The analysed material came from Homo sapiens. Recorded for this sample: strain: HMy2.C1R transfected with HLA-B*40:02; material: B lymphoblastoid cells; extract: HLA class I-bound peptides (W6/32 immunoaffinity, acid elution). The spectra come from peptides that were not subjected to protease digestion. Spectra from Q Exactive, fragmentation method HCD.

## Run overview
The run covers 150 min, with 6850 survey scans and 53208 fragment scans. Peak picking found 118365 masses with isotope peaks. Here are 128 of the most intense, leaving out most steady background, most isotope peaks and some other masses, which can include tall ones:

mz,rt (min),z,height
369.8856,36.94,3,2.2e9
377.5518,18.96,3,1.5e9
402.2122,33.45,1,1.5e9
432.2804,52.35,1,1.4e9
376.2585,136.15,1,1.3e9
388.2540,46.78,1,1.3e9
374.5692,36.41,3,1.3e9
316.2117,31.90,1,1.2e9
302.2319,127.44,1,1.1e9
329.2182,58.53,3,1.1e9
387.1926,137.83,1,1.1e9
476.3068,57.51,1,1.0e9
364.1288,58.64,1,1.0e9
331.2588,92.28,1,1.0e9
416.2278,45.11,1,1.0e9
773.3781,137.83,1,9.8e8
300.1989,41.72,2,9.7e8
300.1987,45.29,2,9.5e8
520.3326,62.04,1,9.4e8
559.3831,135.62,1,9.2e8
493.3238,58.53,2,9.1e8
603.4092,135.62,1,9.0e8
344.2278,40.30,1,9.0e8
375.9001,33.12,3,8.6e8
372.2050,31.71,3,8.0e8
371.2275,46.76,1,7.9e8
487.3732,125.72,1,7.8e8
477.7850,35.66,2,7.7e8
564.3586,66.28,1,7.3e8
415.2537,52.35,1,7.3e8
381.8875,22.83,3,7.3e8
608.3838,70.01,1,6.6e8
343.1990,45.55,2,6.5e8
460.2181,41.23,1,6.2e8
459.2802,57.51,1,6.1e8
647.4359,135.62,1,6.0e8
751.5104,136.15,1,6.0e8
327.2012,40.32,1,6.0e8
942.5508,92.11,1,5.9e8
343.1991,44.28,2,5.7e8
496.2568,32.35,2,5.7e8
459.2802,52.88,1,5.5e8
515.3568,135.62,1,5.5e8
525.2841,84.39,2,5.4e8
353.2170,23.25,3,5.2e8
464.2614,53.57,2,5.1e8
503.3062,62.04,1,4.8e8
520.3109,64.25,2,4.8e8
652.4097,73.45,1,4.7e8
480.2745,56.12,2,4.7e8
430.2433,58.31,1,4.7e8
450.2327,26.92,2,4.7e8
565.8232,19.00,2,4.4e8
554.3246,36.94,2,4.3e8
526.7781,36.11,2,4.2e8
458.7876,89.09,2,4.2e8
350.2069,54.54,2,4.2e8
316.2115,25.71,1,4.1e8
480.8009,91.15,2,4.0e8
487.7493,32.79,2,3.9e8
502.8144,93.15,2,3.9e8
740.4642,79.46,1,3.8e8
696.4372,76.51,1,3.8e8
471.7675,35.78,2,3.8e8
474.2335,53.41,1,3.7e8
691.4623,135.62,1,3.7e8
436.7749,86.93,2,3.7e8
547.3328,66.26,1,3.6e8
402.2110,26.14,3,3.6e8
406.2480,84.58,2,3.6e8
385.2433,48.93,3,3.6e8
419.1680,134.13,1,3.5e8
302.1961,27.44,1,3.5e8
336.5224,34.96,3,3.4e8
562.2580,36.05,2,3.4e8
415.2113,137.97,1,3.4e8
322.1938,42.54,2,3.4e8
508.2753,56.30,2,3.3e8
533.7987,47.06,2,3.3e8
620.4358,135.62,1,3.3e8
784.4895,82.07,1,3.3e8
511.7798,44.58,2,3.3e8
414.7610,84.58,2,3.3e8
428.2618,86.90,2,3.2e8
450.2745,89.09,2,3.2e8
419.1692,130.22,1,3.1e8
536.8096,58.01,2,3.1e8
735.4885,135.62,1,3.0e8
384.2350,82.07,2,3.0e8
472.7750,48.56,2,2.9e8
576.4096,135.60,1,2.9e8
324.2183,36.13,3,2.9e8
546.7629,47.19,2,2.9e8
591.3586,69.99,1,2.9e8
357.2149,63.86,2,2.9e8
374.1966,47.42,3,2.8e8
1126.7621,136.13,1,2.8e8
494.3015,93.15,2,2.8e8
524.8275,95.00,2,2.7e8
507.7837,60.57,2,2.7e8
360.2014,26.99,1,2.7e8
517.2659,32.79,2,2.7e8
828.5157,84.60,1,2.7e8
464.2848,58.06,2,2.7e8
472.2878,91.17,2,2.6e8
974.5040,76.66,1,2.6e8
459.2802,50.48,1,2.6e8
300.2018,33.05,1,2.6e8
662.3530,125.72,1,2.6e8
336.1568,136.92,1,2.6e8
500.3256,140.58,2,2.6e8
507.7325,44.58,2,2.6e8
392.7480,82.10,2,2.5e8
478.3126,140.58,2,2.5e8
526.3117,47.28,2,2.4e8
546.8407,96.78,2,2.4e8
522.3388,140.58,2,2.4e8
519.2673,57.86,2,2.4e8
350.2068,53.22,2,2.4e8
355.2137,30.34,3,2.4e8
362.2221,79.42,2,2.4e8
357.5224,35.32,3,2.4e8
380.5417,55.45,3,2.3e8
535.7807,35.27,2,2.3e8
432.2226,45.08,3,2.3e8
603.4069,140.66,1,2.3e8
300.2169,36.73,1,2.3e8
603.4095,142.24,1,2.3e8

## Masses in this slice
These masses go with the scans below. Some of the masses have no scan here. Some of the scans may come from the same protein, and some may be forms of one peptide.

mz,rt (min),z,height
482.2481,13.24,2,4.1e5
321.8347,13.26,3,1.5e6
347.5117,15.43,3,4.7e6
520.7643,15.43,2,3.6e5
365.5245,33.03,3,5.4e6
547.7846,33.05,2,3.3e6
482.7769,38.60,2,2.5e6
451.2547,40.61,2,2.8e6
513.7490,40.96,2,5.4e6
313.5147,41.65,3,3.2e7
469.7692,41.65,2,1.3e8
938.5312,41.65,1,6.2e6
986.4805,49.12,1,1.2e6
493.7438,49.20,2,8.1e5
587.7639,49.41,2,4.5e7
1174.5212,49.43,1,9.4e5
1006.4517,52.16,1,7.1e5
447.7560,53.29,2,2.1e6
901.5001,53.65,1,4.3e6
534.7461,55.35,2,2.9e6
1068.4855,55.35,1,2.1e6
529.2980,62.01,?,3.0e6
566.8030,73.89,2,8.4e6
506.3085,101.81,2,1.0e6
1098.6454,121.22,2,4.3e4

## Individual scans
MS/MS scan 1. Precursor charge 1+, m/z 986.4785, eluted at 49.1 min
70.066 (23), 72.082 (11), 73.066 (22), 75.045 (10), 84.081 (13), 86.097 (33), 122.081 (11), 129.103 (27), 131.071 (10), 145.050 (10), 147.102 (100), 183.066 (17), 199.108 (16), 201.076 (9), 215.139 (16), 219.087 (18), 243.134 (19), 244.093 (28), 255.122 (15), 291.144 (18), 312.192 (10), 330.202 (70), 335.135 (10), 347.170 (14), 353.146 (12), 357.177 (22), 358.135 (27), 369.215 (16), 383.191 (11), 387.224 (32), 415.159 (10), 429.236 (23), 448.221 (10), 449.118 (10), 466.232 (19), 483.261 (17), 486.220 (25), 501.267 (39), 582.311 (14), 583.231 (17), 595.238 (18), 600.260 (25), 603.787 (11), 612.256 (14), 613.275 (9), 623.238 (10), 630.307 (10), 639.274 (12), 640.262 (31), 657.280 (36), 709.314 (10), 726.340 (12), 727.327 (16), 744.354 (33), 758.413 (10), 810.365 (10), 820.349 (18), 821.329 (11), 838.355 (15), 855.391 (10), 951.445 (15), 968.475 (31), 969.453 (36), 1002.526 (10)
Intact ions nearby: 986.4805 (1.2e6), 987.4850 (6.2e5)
Sequences that fit:
1. IENENGPTL | confident
Source protein: Ligand of Numb protein X 2 (LNX2, Q8N448)
Peak annotations: 330.20 y3; 387.22 y4; 501.27 y5; 630.31 y6; 744.35 y7; 243.13 b2; 357.18 b3; 486.22 b4; 600.26 b5; 657.28 b6; 855.39 b8; 312.19 y3-H2O; 369.22 y4-H2O; 483.26 y5-H2O; 726.34 y7-H2O; 727.33 y7-NH3; 583.23 b5-NH3; 639.27 b6-H2O; 640.26 b6-NH3; 838.36 b8-NH3; 215.14 a2; 968.48 parent-H2O; 969.45 parent-NH3; 199.11 internal-PT; 244.09 internal-EN; 358.14 internal-NEN; 415.16 internal-NENG; 70.07 imm. P; 86.10 imm. L/I

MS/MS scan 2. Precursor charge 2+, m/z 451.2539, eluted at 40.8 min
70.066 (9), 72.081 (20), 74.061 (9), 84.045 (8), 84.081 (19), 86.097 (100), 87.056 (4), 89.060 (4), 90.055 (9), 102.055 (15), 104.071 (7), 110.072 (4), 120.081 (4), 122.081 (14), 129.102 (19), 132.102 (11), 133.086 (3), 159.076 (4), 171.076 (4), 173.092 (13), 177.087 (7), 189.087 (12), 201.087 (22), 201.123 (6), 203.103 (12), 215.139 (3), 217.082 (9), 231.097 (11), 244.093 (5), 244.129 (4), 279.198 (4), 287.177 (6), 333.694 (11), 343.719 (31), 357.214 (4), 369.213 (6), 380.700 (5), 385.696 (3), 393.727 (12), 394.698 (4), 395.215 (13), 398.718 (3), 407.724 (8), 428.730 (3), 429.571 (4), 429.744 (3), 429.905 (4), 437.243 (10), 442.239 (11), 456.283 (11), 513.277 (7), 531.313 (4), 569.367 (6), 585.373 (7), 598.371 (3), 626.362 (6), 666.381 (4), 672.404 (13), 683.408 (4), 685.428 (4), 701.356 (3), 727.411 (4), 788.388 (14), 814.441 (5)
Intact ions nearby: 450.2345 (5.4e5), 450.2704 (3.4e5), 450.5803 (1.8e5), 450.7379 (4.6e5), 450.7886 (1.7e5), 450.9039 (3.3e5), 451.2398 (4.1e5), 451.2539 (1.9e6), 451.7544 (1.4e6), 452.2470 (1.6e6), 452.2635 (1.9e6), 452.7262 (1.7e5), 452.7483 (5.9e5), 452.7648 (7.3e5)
Sequences that fit:
1. KDIVINEA | confident
Source protein: Phosphatidylinositol N-acetylglucosaminyltransferase subunit H (PIGH, Q14442)
Peak annotations: 90.06 y1; 244.13 b2; 357.21 b3; 456.28 b4; 569.37 b5; 683.41 b6; 201.09 y2-H2O; 666.38 b6-NH3; 333.69 b6-NH3++; 72.08 imm. V; 84.05 imm. E-H2O; 84.08 imm. K-NH3; 86.10 imm. L/I; 87.06 imm. N; 102.06 imm. E

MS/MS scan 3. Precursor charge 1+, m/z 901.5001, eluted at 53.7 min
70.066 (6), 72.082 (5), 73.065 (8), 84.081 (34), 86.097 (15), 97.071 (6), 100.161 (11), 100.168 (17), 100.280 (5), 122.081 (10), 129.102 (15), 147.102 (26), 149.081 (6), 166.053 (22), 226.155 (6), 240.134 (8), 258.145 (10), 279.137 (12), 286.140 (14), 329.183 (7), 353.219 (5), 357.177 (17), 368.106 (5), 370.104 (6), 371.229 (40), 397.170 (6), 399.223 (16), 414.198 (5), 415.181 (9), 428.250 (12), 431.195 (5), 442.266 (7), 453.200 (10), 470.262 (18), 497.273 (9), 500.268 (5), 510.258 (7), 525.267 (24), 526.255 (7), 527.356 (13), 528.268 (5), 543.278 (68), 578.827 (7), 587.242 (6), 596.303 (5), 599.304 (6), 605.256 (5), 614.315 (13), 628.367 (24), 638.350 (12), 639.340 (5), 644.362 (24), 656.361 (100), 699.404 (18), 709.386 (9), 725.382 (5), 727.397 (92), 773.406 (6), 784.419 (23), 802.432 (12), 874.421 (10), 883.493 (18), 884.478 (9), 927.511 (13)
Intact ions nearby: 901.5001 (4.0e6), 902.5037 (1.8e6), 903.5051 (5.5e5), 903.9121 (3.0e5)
Sequences that fit:
1. KEIGDIAGV | confident
Source protein: Transcription initiation factor IIB (GTF2B, Q00403)
Peak annotations: 644.36 y7; 773.41 y8; 258.15 b2; 371.23 b3; 428.25 b4; 543.28 b5; 656.36 b6; 727.40 b7; 784.42 b8; 525.27 b5-H2O; 526.26 b5-NH3; 638.35 b6-H2O; 639.34 b6-NH3; 709.39 b7-H2O; 628.37 a6; 699.40 a7; 883.49 parent-H2O; 884.48 parent-NH3; 286.14 internal-IGD; 357.18 internal-GDIA; 399.22 internal-IGDI; 415.18 internal-EIGD; 72.08 imm. V; 84.08 imm. K-NH3; 86.10 imm. L/I

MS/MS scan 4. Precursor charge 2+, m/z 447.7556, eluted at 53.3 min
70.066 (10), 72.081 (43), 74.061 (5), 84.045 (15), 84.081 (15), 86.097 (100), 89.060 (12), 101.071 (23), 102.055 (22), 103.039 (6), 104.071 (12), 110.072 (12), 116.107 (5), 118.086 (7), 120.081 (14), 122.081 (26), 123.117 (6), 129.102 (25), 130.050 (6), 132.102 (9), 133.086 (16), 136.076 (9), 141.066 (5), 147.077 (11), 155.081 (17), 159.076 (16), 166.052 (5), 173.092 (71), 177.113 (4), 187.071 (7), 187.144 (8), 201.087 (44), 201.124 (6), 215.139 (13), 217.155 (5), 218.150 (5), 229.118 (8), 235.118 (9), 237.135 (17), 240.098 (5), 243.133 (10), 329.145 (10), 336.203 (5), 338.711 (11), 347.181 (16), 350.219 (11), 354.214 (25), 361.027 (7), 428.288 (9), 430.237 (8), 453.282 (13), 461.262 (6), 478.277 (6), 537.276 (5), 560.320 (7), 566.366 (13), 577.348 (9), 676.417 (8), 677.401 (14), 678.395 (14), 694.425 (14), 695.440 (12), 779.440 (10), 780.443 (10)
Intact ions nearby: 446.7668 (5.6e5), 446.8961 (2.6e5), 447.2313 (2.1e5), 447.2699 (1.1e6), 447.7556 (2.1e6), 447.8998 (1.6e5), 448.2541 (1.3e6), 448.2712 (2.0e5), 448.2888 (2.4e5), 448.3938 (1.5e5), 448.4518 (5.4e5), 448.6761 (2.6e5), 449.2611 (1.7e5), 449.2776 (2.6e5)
Sequences that fit:
1. AEQLVHVV | confident
Source protein: Intermembrane lipid transfer protein VPS13B (VPS13B, Q7Z7G8)
Peak annotations: 118.09 y1; 217.16 y2; 354.21 y3; 453.28 y4; 566.37 y5; 694.43 y6; 201.09 b2; 329.15 b3; 336.20 y3-H2O; 677.40 y6-NH3; 173.09 a2; 237.14 internal-VH; 350.22 internal-LVH; 478.28 internal-QLVH; 72.08 imm. V; 84.05 imm. E-H2O; 86.10 imm. L/I; 101.07 imm. Q; 102.06 imm. E; 110.07 imm. H

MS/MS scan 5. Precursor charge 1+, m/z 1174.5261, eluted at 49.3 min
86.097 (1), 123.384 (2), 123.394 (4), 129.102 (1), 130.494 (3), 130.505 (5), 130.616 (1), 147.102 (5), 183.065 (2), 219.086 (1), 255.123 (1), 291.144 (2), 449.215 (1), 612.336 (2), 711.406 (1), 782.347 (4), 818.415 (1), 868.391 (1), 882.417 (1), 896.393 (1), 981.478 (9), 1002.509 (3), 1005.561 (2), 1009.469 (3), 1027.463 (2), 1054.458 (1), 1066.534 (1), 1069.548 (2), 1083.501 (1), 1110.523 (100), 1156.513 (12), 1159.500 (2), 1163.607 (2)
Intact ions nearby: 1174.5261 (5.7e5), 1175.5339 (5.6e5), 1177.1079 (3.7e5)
Sequences that fit:
1. YERGFENIM[Oxidation] | fairly confident
Source protein: Transmembrane protein 214 (TMEM214, Q6NUQ4)
Peak annotations: 882.42 y7; 449.22 b3; 782.35 b6; 896.39 b7; 1009.47 b8; 818.42 y7-CH4SO; 868.39 a7; 981.48 a8; 1110.52 parent-CH4SO; 1156.51 parent-H2O; 86.10 imm. L/I

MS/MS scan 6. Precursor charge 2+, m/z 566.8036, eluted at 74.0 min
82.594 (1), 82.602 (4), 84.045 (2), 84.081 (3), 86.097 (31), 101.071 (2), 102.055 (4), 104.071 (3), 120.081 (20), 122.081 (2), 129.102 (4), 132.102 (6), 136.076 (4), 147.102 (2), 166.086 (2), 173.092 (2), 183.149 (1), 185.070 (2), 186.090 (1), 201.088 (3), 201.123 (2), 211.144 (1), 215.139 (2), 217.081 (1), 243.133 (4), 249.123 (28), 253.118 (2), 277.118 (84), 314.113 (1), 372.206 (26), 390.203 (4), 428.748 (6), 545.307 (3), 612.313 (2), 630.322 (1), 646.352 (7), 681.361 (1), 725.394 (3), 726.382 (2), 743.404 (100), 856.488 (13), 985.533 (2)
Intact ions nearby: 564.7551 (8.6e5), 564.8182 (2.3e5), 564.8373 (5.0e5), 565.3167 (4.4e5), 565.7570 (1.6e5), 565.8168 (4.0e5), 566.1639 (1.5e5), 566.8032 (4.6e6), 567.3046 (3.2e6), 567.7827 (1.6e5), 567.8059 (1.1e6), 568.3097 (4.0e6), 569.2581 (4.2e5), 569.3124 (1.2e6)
Sequences that fit:
1. FEIPTGREAL | confident
Source protein: ABI gene family member 3 (ABI3, Q9P2A4)
Peak annotations: 132.10 y1; 545.31 y5; 646.35 y6; 743.40 y7; 372.21 y7++; 856.49 y8; 428.75 y8++; 985.53 y9; 277.12 b2; 390.20 b3; 725.39 y7-H2O; 726.38 y7-NH3; 249.12 a2; 173.09 internal-EA-CO; 183.15 internal-IP-CO; 201.09 internal-EA; 211.14 internal-IP; 215.14 internal-EI-CO; 243.13 internal-EI; 612.31 internal-PTGREA; 84.05 imm. E-H2O; 86.10 imm. L/I; 102.06 imm. E; 120.08 imm. F

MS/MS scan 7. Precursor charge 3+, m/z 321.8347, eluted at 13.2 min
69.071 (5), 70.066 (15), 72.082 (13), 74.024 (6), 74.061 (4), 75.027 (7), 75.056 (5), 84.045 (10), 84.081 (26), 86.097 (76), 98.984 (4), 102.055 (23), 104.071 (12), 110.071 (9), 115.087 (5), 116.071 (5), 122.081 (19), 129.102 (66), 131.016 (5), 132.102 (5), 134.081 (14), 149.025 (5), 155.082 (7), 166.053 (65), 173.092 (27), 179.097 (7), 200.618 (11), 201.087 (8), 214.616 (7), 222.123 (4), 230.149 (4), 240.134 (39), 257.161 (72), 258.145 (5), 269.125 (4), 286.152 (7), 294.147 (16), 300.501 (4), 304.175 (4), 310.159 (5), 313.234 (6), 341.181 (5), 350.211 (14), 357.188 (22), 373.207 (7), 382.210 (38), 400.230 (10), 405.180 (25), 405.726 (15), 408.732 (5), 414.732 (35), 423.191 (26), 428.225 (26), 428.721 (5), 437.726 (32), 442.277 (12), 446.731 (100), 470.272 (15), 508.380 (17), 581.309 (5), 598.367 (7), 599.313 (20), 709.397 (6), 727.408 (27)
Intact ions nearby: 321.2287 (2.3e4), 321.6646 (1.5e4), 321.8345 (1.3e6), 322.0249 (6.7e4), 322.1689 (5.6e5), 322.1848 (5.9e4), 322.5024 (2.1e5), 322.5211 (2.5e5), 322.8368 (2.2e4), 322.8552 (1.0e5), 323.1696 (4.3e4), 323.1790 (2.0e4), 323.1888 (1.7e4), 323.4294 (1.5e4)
Sequences that fit:
1. AERAIEKM[Oxidation] | confident
Source protein: Polyadenylate-binding protein 1 (PABPC1, P11940)
Peak annotations: 166.05 y1; 294.15 y2; 423.19 y3; 382.21 y6++; 446.73 y7++; 201.09 b2; 357.19 b3; 179.10 b3++; 428.23 b4; 214.62 b4++; 230.15 y2-CH4SO; 405.18 y3-H2O; 350.21 y6-CH4SO++; 373.21 y6-H2O++; 414.73 y7-CH4SO++; 437.73 y7-H2O++; 173.09 a2; 400.23 a4; 300.50 parent-CH4SO+++; 240.13 internal-EK-H2O; 258.15 internal-EK; 286.15 internal-ER; 470.27 internal-ERAI; 84.05 imm. E-H2O; 84.08 imm. K-NH3; 86.10 imm. L/I; 102.06 imm. E

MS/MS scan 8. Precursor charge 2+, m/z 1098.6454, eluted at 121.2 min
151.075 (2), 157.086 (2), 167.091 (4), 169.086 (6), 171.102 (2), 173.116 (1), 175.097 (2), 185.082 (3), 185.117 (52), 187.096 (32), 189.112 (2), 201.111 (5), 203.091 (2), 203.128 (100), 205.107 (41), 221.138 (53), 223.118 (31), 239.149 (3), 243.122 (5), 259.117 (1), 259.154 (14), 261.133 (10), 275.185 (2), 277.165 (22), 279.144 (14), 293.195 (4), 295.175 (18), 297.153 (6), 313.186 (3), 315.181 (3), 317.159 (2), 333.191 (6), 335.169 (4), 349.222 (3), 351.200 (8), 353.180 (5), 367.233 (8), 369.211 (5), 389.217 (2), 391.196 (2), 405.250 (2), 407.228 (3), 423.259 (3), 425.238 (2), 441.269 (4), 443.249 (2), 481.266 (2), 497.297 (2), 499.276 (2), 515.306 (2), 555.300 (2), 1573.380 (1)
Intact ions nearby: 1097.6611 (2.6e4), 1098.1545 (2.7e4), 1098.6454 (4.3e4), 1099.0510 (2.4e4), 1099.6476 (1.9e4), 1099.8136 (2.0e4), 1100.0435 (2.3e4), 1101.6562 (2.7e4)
Sequences that fit: unassigned

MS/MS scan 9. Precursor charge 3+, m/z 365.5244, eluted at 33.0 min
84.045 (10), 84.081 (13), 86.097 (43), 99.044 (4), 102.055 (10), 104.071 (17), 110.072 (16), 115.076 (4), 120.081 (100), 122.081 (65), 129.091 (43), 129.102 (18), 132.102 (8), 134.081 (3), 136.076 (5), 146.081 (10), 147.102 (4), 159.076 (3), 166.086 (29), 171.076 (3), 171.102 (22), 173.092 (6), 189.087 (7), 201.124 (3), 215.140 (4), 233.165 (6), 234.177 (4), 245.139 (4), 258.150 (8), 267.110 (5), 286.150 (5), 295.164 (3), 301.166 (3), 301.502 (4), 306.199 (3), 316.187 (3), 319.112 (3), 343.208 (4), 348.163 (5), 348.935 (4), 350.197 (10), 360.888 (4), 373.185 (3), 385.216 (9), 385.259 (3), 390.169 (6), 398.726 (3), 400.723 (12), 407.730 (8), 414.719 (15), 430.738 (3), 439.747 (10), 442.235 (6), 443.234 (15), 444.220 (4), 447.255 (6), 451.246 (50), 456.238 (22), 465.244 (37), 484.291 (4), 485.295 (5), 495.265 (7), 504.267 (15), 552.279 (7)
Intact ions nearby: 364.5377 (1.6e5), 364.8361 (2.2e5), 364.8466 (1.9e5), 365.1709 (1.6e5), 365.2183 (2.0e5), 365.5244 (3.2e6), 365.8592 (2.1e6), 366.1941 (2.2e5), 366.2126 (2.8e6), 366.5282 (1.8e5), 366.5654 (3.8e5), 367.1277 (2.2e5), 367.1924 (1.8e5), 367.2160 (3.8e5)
Sequences that fit:
1. SERAVRETF | confident
Source protein: ATPase family gene 2 protein homolog A (AFG2A, Q8NB90)
Peak annotations: 166.09 y1; 552.28 y4; 439.75 y7++; 504.27 y8++; 373.19 b3; 444.22 b4; 350.20 b6++; 414.72 b7++; 465.24 b8++; 430.74 y7-H2O++; 495.27 y8-H2O++; 456.24 b8-H2O++; 189.09 a2; 84.05 imm. E-H2O; 102.06 imm. E; 120.08 imm. F

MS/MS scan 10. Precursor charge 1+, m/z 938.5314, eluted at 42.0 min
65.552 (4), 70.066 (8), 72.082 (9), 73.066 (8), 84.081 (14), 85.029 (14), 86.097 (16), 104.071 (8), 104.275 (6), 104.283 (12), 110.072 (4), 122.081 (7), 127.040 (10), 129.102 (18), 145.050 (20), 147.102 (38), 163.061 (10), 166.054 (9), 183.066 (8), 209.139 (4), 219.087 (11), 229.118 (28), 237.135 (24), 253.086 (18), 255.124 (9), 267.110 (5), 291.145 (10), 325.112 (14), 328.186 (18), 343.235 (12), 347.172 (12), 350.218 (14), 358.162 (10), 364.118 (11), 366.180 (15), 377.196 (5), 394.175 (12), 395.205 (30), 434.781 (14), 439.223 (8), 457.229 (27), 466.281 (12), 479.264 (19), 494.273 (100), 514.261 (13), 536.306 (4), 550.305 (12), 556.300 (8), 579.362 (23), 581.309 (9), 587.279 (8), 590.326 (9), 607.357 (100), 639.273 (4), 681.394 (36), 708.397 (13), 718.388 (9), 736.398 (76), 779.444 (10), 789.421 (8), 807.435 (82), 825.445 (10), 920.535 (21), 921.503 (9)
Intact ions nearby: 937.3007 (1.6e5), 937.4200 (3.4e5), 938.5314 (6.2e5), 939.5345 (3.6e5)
Sequences that fit:
1. KEHVIEAL | confident
Source protein: Large ribosomal subunit protein uL16 (RPL10, P27635)
Peak annotations: 681.39 y6; 395.21 b3; 494.27 b4; 607.36 b5; 736.40 b6; 807.44 b7; 590.33 b5-NH3; 718.39 b6-H2O; 789.42 b7-H2O; 466.28 a4; 579.36 a5; 779.44 a7; 921.50 parent-NH3; 209.14 internal-HV-CO; 237.14 internal-HV; 267.11 internal-EH; 350.22 internal-HVI; 366.18 internal-EHV; 479.26 internal-EHVI; 72.08 imm. V; 84.08 imm. K-NH3; 86.10 imm. L/I; 110.07 imm. H

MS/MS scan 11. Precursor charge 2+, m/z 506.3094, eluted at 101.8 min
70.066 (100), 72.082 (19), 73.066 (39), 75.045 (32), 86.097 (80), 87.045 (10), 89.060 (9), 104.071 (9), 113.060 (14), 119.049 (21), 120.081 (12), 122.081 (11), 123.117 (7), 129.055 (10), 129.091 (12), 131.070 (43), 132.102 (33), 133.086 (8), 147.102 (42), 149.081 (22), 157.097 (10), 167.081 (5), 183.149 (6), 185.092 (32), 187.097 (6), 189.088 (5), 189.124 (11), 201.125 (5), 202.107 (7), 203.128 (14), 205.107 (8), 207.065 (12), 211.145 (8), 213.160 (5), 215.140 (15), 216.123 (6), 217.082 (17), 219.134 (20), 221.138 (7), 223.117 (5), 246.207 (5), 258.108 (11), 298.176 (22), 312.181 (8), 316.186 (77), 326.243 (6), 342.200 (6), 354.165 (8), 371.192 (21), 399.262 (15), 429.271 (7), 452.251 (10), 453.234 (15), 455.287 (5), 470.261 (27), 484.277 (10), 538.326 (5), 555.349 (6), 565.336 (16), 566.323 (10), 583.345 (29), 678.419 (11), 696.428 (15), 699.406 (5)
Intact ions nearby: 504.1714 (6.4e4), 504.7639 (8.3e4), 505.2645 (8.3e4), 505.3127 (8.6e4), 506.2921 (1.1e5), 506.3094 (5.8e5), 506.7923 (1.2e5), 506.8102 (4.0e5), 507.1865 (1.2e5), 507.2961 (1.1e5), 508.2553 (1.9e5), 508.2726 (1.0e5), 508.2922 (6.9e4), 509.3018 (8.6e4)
Sequences that fit:
1. QEIVILPSL | confident
Source protein: Spastin (SPAST, Q9UBP0)
Peak annotations: 132.10 y1; 219.13 y2; 316.19 y3; 429.27 y4; 258.11 b2; 371.19 b3; 470.26 b4; 583.35 b5; 696.43 b6; 201.13 y2-H2O; 298.18 y3-H2O; 354.17 b3-NH3; 452.25 b4-H2O; 453.23 b4-NH3; 565.34 b5-H2O; 566.32 b5-NH3; 678.42 b6-H2O; 555.35 a5; 157.10 internal-PS-CO; 167.08 internal-PS-H2O; 183.15 internal-LP-CO; 185.09 internal-PS; 211.15 internal-LP; 213.16 internal-IV; 326.24 internal-IVI; 342.20 internal-EIV; 455.29 internal-EIVI; 70.07 imm. P; 72.08 imm. V; 86.10 imm. L/I

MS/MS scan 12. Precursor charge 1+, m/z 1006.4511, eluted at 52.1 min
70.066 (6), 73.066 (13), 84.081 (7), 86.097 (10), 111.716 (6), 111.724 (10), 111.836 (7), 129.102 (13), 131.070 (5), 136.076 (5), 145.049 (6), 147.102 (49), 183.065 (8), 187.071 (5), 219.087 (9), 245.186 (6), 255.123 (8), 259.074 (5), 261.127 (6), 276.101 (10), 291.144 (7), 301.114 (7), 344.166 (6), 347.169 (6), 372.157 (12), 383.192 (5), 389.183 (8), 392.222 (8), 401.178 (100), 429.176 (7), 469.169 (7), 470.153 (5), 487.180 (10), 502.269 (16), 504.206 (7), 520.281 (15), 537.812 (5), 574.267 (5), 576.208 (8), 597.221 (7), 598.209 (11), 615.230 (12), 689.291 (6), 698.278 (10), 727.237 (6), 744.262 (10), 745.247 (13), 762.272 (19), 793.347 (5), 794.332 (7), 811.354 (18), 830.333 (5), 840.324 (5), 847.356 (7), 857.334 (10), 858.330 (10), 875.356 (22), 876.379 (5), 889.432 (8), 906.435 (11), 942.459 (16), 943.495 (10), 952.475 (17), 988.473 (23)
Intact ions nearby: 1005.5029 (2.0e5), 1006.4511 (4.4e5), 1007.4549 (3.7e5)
Sequences that fit:
1. GEDGQQM[Oxidation]IL | confident
Source protein: Rotatin (RTTN, Q86VV8)
Peak annotations: 245.19 y2; 392.22 y3; 520.28 y4; 187.07 b2; 487.18 b5; 615.23 b6; 762.27 b7; 875.36 b8; 502.27 y4-H2O; 469.17 b5-H2O; 470.15 b5-NH3; 597.22 b6-H2O; 598.21 b6-NH3; 698.28 b7-CH4SO; 744.26 b7-H2O; 745.25 b7-NH3; 811.35 b8-CH4SO; 857.33 b8-H2O; 858.33 b8-NH3; 847.36 a8; 301.11 internal-DGQ; 389.18 internal-QM[Oxidation]I; 429.18 internal-DGQQ; 86.10 imm. L/I

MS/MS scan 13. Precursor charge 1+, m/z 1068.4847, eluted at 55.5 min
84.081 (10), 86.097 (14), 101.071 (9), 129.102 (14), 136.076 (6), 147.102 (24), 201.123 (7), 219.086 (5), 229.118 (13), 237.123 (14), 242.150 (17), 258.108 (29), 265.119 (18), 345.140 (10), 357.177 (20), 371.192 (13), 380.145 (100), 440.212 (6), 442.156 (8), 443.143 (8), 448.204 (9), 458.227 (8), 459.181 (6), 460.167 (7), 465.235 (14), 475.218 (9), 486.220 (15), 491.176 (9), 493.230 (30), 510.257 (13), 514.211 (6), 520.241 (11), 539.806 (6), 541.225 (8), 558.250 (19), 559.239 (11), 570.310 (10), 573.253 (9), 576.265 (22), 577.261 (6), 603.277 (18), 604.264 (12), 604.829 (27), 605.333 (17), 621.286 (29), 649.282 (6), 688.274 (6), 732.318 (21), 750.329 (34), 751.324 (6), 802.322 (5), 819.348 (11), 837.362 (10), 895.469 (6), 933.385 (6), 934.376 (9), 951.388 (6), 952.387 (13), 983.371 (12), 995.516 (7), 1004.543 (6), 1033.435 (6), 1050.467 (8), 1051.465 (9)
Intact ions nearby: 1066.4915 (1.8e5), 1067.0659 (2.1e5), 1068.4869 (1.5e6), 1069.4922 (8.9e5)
Sequences that fit:
1. TYDLQESNV | fairly confident
Source protein: Septin-6 (SEPTIN6, Q14141) (or a close relative)
Peak annotations: 448.20 y4; 576.27 y5; 265.12 b2; 380.15 b3; 493.23 b4; 621.29 b5; 750.33 b6; 837.36 b7; 558.25 y5-H2O; 559.24 y5-NH3; 475.22 b4-H2O; 603.28 b5-H2O; 604.26 b5-NH3; 732.32 b6-H2O; 819.35 b7-H2O; 933.39 b8-H2O; 934.38 b8-NH3; 237.12 a2; 465.24 a4; 1050.47 parent-H2O; 1051.47 parent-NH3; 201.12 internal-DL-CO; 229.12 internal-DL; 242.15 internal-LQ; 258.11 internal-QE; 345.14 internal-QES; 357.18 internal-DLQ; 371.19 internal-LQE; 458.23 internal-LQES; 459.18 internal-QESN; 486.22 internal-DLQE; 520.24 internal-YDLQ; 86.10 imm. L/I; 101.07 imm. Q; 136.08 imm. Y

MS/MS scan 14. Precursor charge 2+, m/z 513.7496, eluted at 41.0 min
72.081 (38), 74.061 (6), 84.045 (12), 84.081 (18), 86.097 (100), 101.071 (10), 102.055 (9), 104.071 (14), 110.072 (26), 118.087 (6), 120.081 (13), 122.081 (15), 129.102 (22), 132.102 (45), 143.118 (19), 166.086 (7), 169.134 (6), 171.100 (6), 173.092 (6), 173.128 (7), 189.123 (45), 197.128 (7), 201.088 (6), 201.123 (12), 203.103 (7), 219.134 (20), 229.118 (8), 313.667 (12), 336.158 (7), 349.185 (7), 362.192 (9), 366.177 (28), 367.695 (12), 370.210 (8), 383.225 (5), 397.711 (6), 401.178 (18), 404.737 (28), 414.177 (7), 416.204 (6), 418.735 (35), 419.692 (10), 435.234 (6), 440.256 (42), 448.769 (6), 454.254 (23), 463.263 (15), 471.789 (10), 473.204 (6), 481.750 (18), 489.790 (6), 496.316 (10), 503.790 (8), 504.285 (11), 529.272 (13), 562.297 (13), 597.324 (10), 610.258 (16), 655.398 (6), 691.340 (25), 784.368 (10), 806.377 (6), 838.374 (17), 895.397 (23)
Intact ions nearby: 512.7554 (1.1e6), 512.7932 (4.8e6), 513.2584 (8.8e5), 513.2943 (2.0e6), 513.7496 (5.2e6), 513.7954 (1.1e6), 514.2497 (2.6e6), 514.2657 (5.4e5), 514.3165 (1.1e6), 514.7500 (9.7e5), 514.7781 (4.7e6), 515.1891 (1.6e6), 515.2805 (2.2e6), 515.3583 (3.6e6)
Sequences that fit:
1. VEHPVEM[Oxidation]GL | confident
Source protein: Schlafen family member 11 (SLFN11, Q7Z7L1)
Peak annotations: 132.10 y1; 189.12 y2; 336.16 y3; 229.12 b2; 366.18 b3; 562.30 b5; 691.34 b6; 838.37 b7; 419.69 b7++; 895.40 b8; 597.32 y6-CH4SO; 201.12 a2; 481.75 parent-CH4SO++; 169.13 internal-PV-CO; 197.13 internal-PV; 473.20 internal-PVEM[Oxidation]; 72.08 imm. V; 84.05 imm. E-H2O; 86.10 imm. L/I; 102.06 imm. E; 110.07 imm. H

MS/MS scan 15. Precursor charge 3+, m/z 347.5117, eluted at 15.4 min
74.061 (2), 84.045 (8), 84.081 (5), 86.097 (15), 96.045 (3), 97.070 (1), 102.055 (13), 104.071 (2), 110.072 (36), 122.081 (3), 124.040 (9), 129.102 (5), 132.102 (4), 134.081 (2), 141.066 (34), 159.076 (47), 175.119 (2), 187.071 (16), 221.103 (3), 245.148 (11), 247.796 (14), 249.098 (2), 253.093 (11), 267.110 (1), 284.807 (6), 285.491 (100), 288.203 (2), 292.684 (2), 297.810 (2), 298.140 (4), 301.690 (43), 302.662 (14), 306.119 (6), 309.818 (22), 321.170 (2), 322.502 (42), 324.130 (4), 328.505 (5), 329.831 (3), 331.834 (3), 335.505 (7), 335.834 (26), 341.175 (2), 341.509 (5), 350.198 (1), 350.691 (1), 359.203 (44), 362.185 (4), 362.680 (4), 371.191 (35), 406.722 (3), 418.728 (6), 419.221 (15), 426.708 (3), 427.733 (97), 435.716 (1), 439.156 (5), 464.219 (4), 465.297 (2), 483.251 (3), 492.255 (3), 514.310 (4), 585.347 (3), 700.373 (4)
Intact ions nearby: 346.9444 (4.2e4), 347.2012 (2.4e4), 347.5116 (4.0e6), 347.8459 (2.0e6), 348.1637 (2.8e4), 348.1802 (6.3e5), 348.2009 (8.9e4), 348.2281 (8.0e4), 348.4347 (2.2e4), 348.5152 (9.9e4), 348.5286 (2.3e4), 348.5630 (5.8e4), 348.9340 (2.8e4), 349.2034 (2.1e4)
Sequences that fit:
1. GEHDASRRL | confident
Source protein: Spastin (SPAST, Q9UBP0)
Peak annotations: 132.10 y1; 288.20 y2; 301.69 y5++; 359.20 y6++; 427.73 y7++; 285.49 y7+++; 492.26 y8++; 328.51 y8+++; 187.07 b2; 324.13 b3; 439.16 b4; 514.31 y4-NH3; 585.35 y5-NH3; 292.68 y5-H2O++; 700.37 y6-NH3; 350.20 y6-H2O++; 350.69 y6-NH3++; 418.73 y7-H2O++; 419.22 y7-NH3++; 483.25 y8-H2O++; 306.12 b3-H2O; 159.08 a2; 341.51 parent-H2O+++; 249.10 internal-EH-H2O; 253.09 internal-HD; 267.11 internal-EH; 84.05 imm. E-H2O; 86.10 imm. L/I; 102.06 imm. E; 110.07 imm. H

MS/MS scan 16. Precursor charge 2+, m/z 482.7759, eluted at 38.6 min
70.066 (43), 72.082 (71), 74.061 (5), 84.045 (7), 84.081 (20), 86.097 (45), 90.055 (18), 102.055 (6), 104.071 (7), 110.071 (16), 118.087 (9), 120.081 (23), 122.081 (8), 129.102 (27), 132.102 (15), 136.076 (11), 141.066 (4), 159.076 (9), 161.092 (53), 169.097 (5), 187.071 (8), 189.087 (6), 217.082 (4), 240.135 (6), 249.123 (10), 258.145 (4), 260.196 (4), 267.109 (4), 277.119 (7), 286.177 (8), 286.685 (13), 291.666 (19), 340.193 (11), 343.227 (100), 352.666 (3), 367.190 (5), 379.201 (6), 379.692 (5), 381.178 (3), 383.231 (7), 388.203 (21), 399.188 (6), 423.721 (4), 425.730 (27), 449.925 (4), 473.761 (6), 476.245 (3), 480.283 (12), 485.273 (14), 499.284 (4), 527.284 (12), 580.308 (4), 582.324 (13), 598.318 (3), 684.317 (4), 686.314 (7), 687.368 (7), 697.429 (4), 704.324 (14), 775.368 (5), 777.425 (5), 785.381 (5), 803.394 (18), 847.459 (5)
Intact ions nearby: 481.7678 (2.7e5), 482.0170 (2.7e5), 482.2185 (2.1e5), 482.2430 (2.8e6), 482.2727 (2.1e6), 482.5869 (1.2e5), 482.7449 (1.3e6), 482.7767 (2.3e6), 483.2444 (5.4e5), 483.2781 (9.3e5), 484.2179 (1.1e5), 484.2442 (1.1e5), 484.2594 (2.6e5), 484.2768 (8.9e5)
Sequences that fit:
1. KEQVPPPAV | confident
Source protein: Transmembrane protein 214 (TMEM214, Q6NUQ4)
Peak annotations: 118.09 y1; 286.18 y3; 383.23 y4; 480.28 y5; 258.15 b2; 485.27 b4; 582.32 b5; 291.67 b5++; 340.19 b6++; 240.14 b2-H2O; 70.07 imm. P; 72.08 imm. V; 84.05 imm. E-H2O; 84.08 imm. K-NH3; 102.06 imm. E

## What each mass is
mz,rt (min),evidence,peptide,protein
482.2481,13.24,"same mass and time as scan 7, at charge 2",AERAIEKM[Oxidation],PABPC1
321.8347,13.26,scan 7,AERAIEKM[Oxidation],PABPC1
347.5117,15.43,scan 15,GEHDASRRL,SPAST
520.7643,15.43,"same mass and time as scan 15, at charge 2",GEHDASRRL,SPAST
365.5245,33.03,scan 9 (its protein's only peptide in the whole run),SERAVRETF,AFG2A (rests on one peptide)
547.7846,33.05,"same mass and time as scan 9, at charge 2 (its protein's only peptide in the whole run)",SERAVRETF,AFG2A (rests on one peptide)
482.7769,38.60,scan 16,KEQVPPPAV,TMEM214
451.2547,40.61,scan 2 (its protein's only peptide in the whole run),KDIVINEA,PIGH (rests on one peptide)
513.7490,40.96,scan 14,VEHPVEM[Oxidation]GL,SLFN11
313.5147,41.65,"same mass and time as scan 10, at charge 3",KEHVIEAL,RPL10
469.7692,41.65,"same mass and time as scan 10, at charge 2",KEHVIEAL,RPL10
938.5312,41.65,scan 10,KEHVIEAL,RPL10
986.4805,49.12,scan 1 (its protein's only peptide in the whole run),IENENGPTL,LNX2 (rests on one peptide)
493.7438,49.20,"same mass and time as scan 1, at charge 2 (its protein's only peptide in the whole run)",IENENGPTL,LNX2 (rests on one peptide)
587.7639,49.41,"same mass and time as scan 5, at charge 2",YERGFENIM[Oxidation],TMEM214
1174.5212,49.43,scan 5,YERGFENIM[Oxidation],TMEM214
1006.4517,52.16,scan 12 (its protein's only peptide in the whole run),GEDGQQM[Oxidation]IL,RTTN (rests on one peptide)
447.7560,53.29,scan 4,AEQLVHVV,VPS13B
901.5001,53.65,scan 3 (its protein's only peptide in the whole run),KEIGDIAGV,GTF2B (rests on one peptide)
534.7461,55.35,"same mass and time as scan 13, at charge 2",TYDLQESNV,SEPTIN6 (or a close relative)
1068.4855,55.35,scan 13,TYDLQESNV,SEPTIN6 (or a close relative)
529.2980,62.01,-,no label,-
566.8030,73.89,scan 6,FEIPTGREAL,ABI3
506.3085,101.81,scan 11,QEIVILPSL,SPAST
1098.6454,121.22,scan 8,no label,-

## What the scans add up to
- Scans 5 and 16: 2 peptides of Transmembrane protein 214 (TMEM214, Q6NUQ4). These scans cover residues 60-68 and 73-81 of its 689 residues.
- Scans 11 and 15: 2 peptides of Spastin (SPAST, Q9UBP0). These scans cover residues 355-363 and 453-461 of its 616 residues.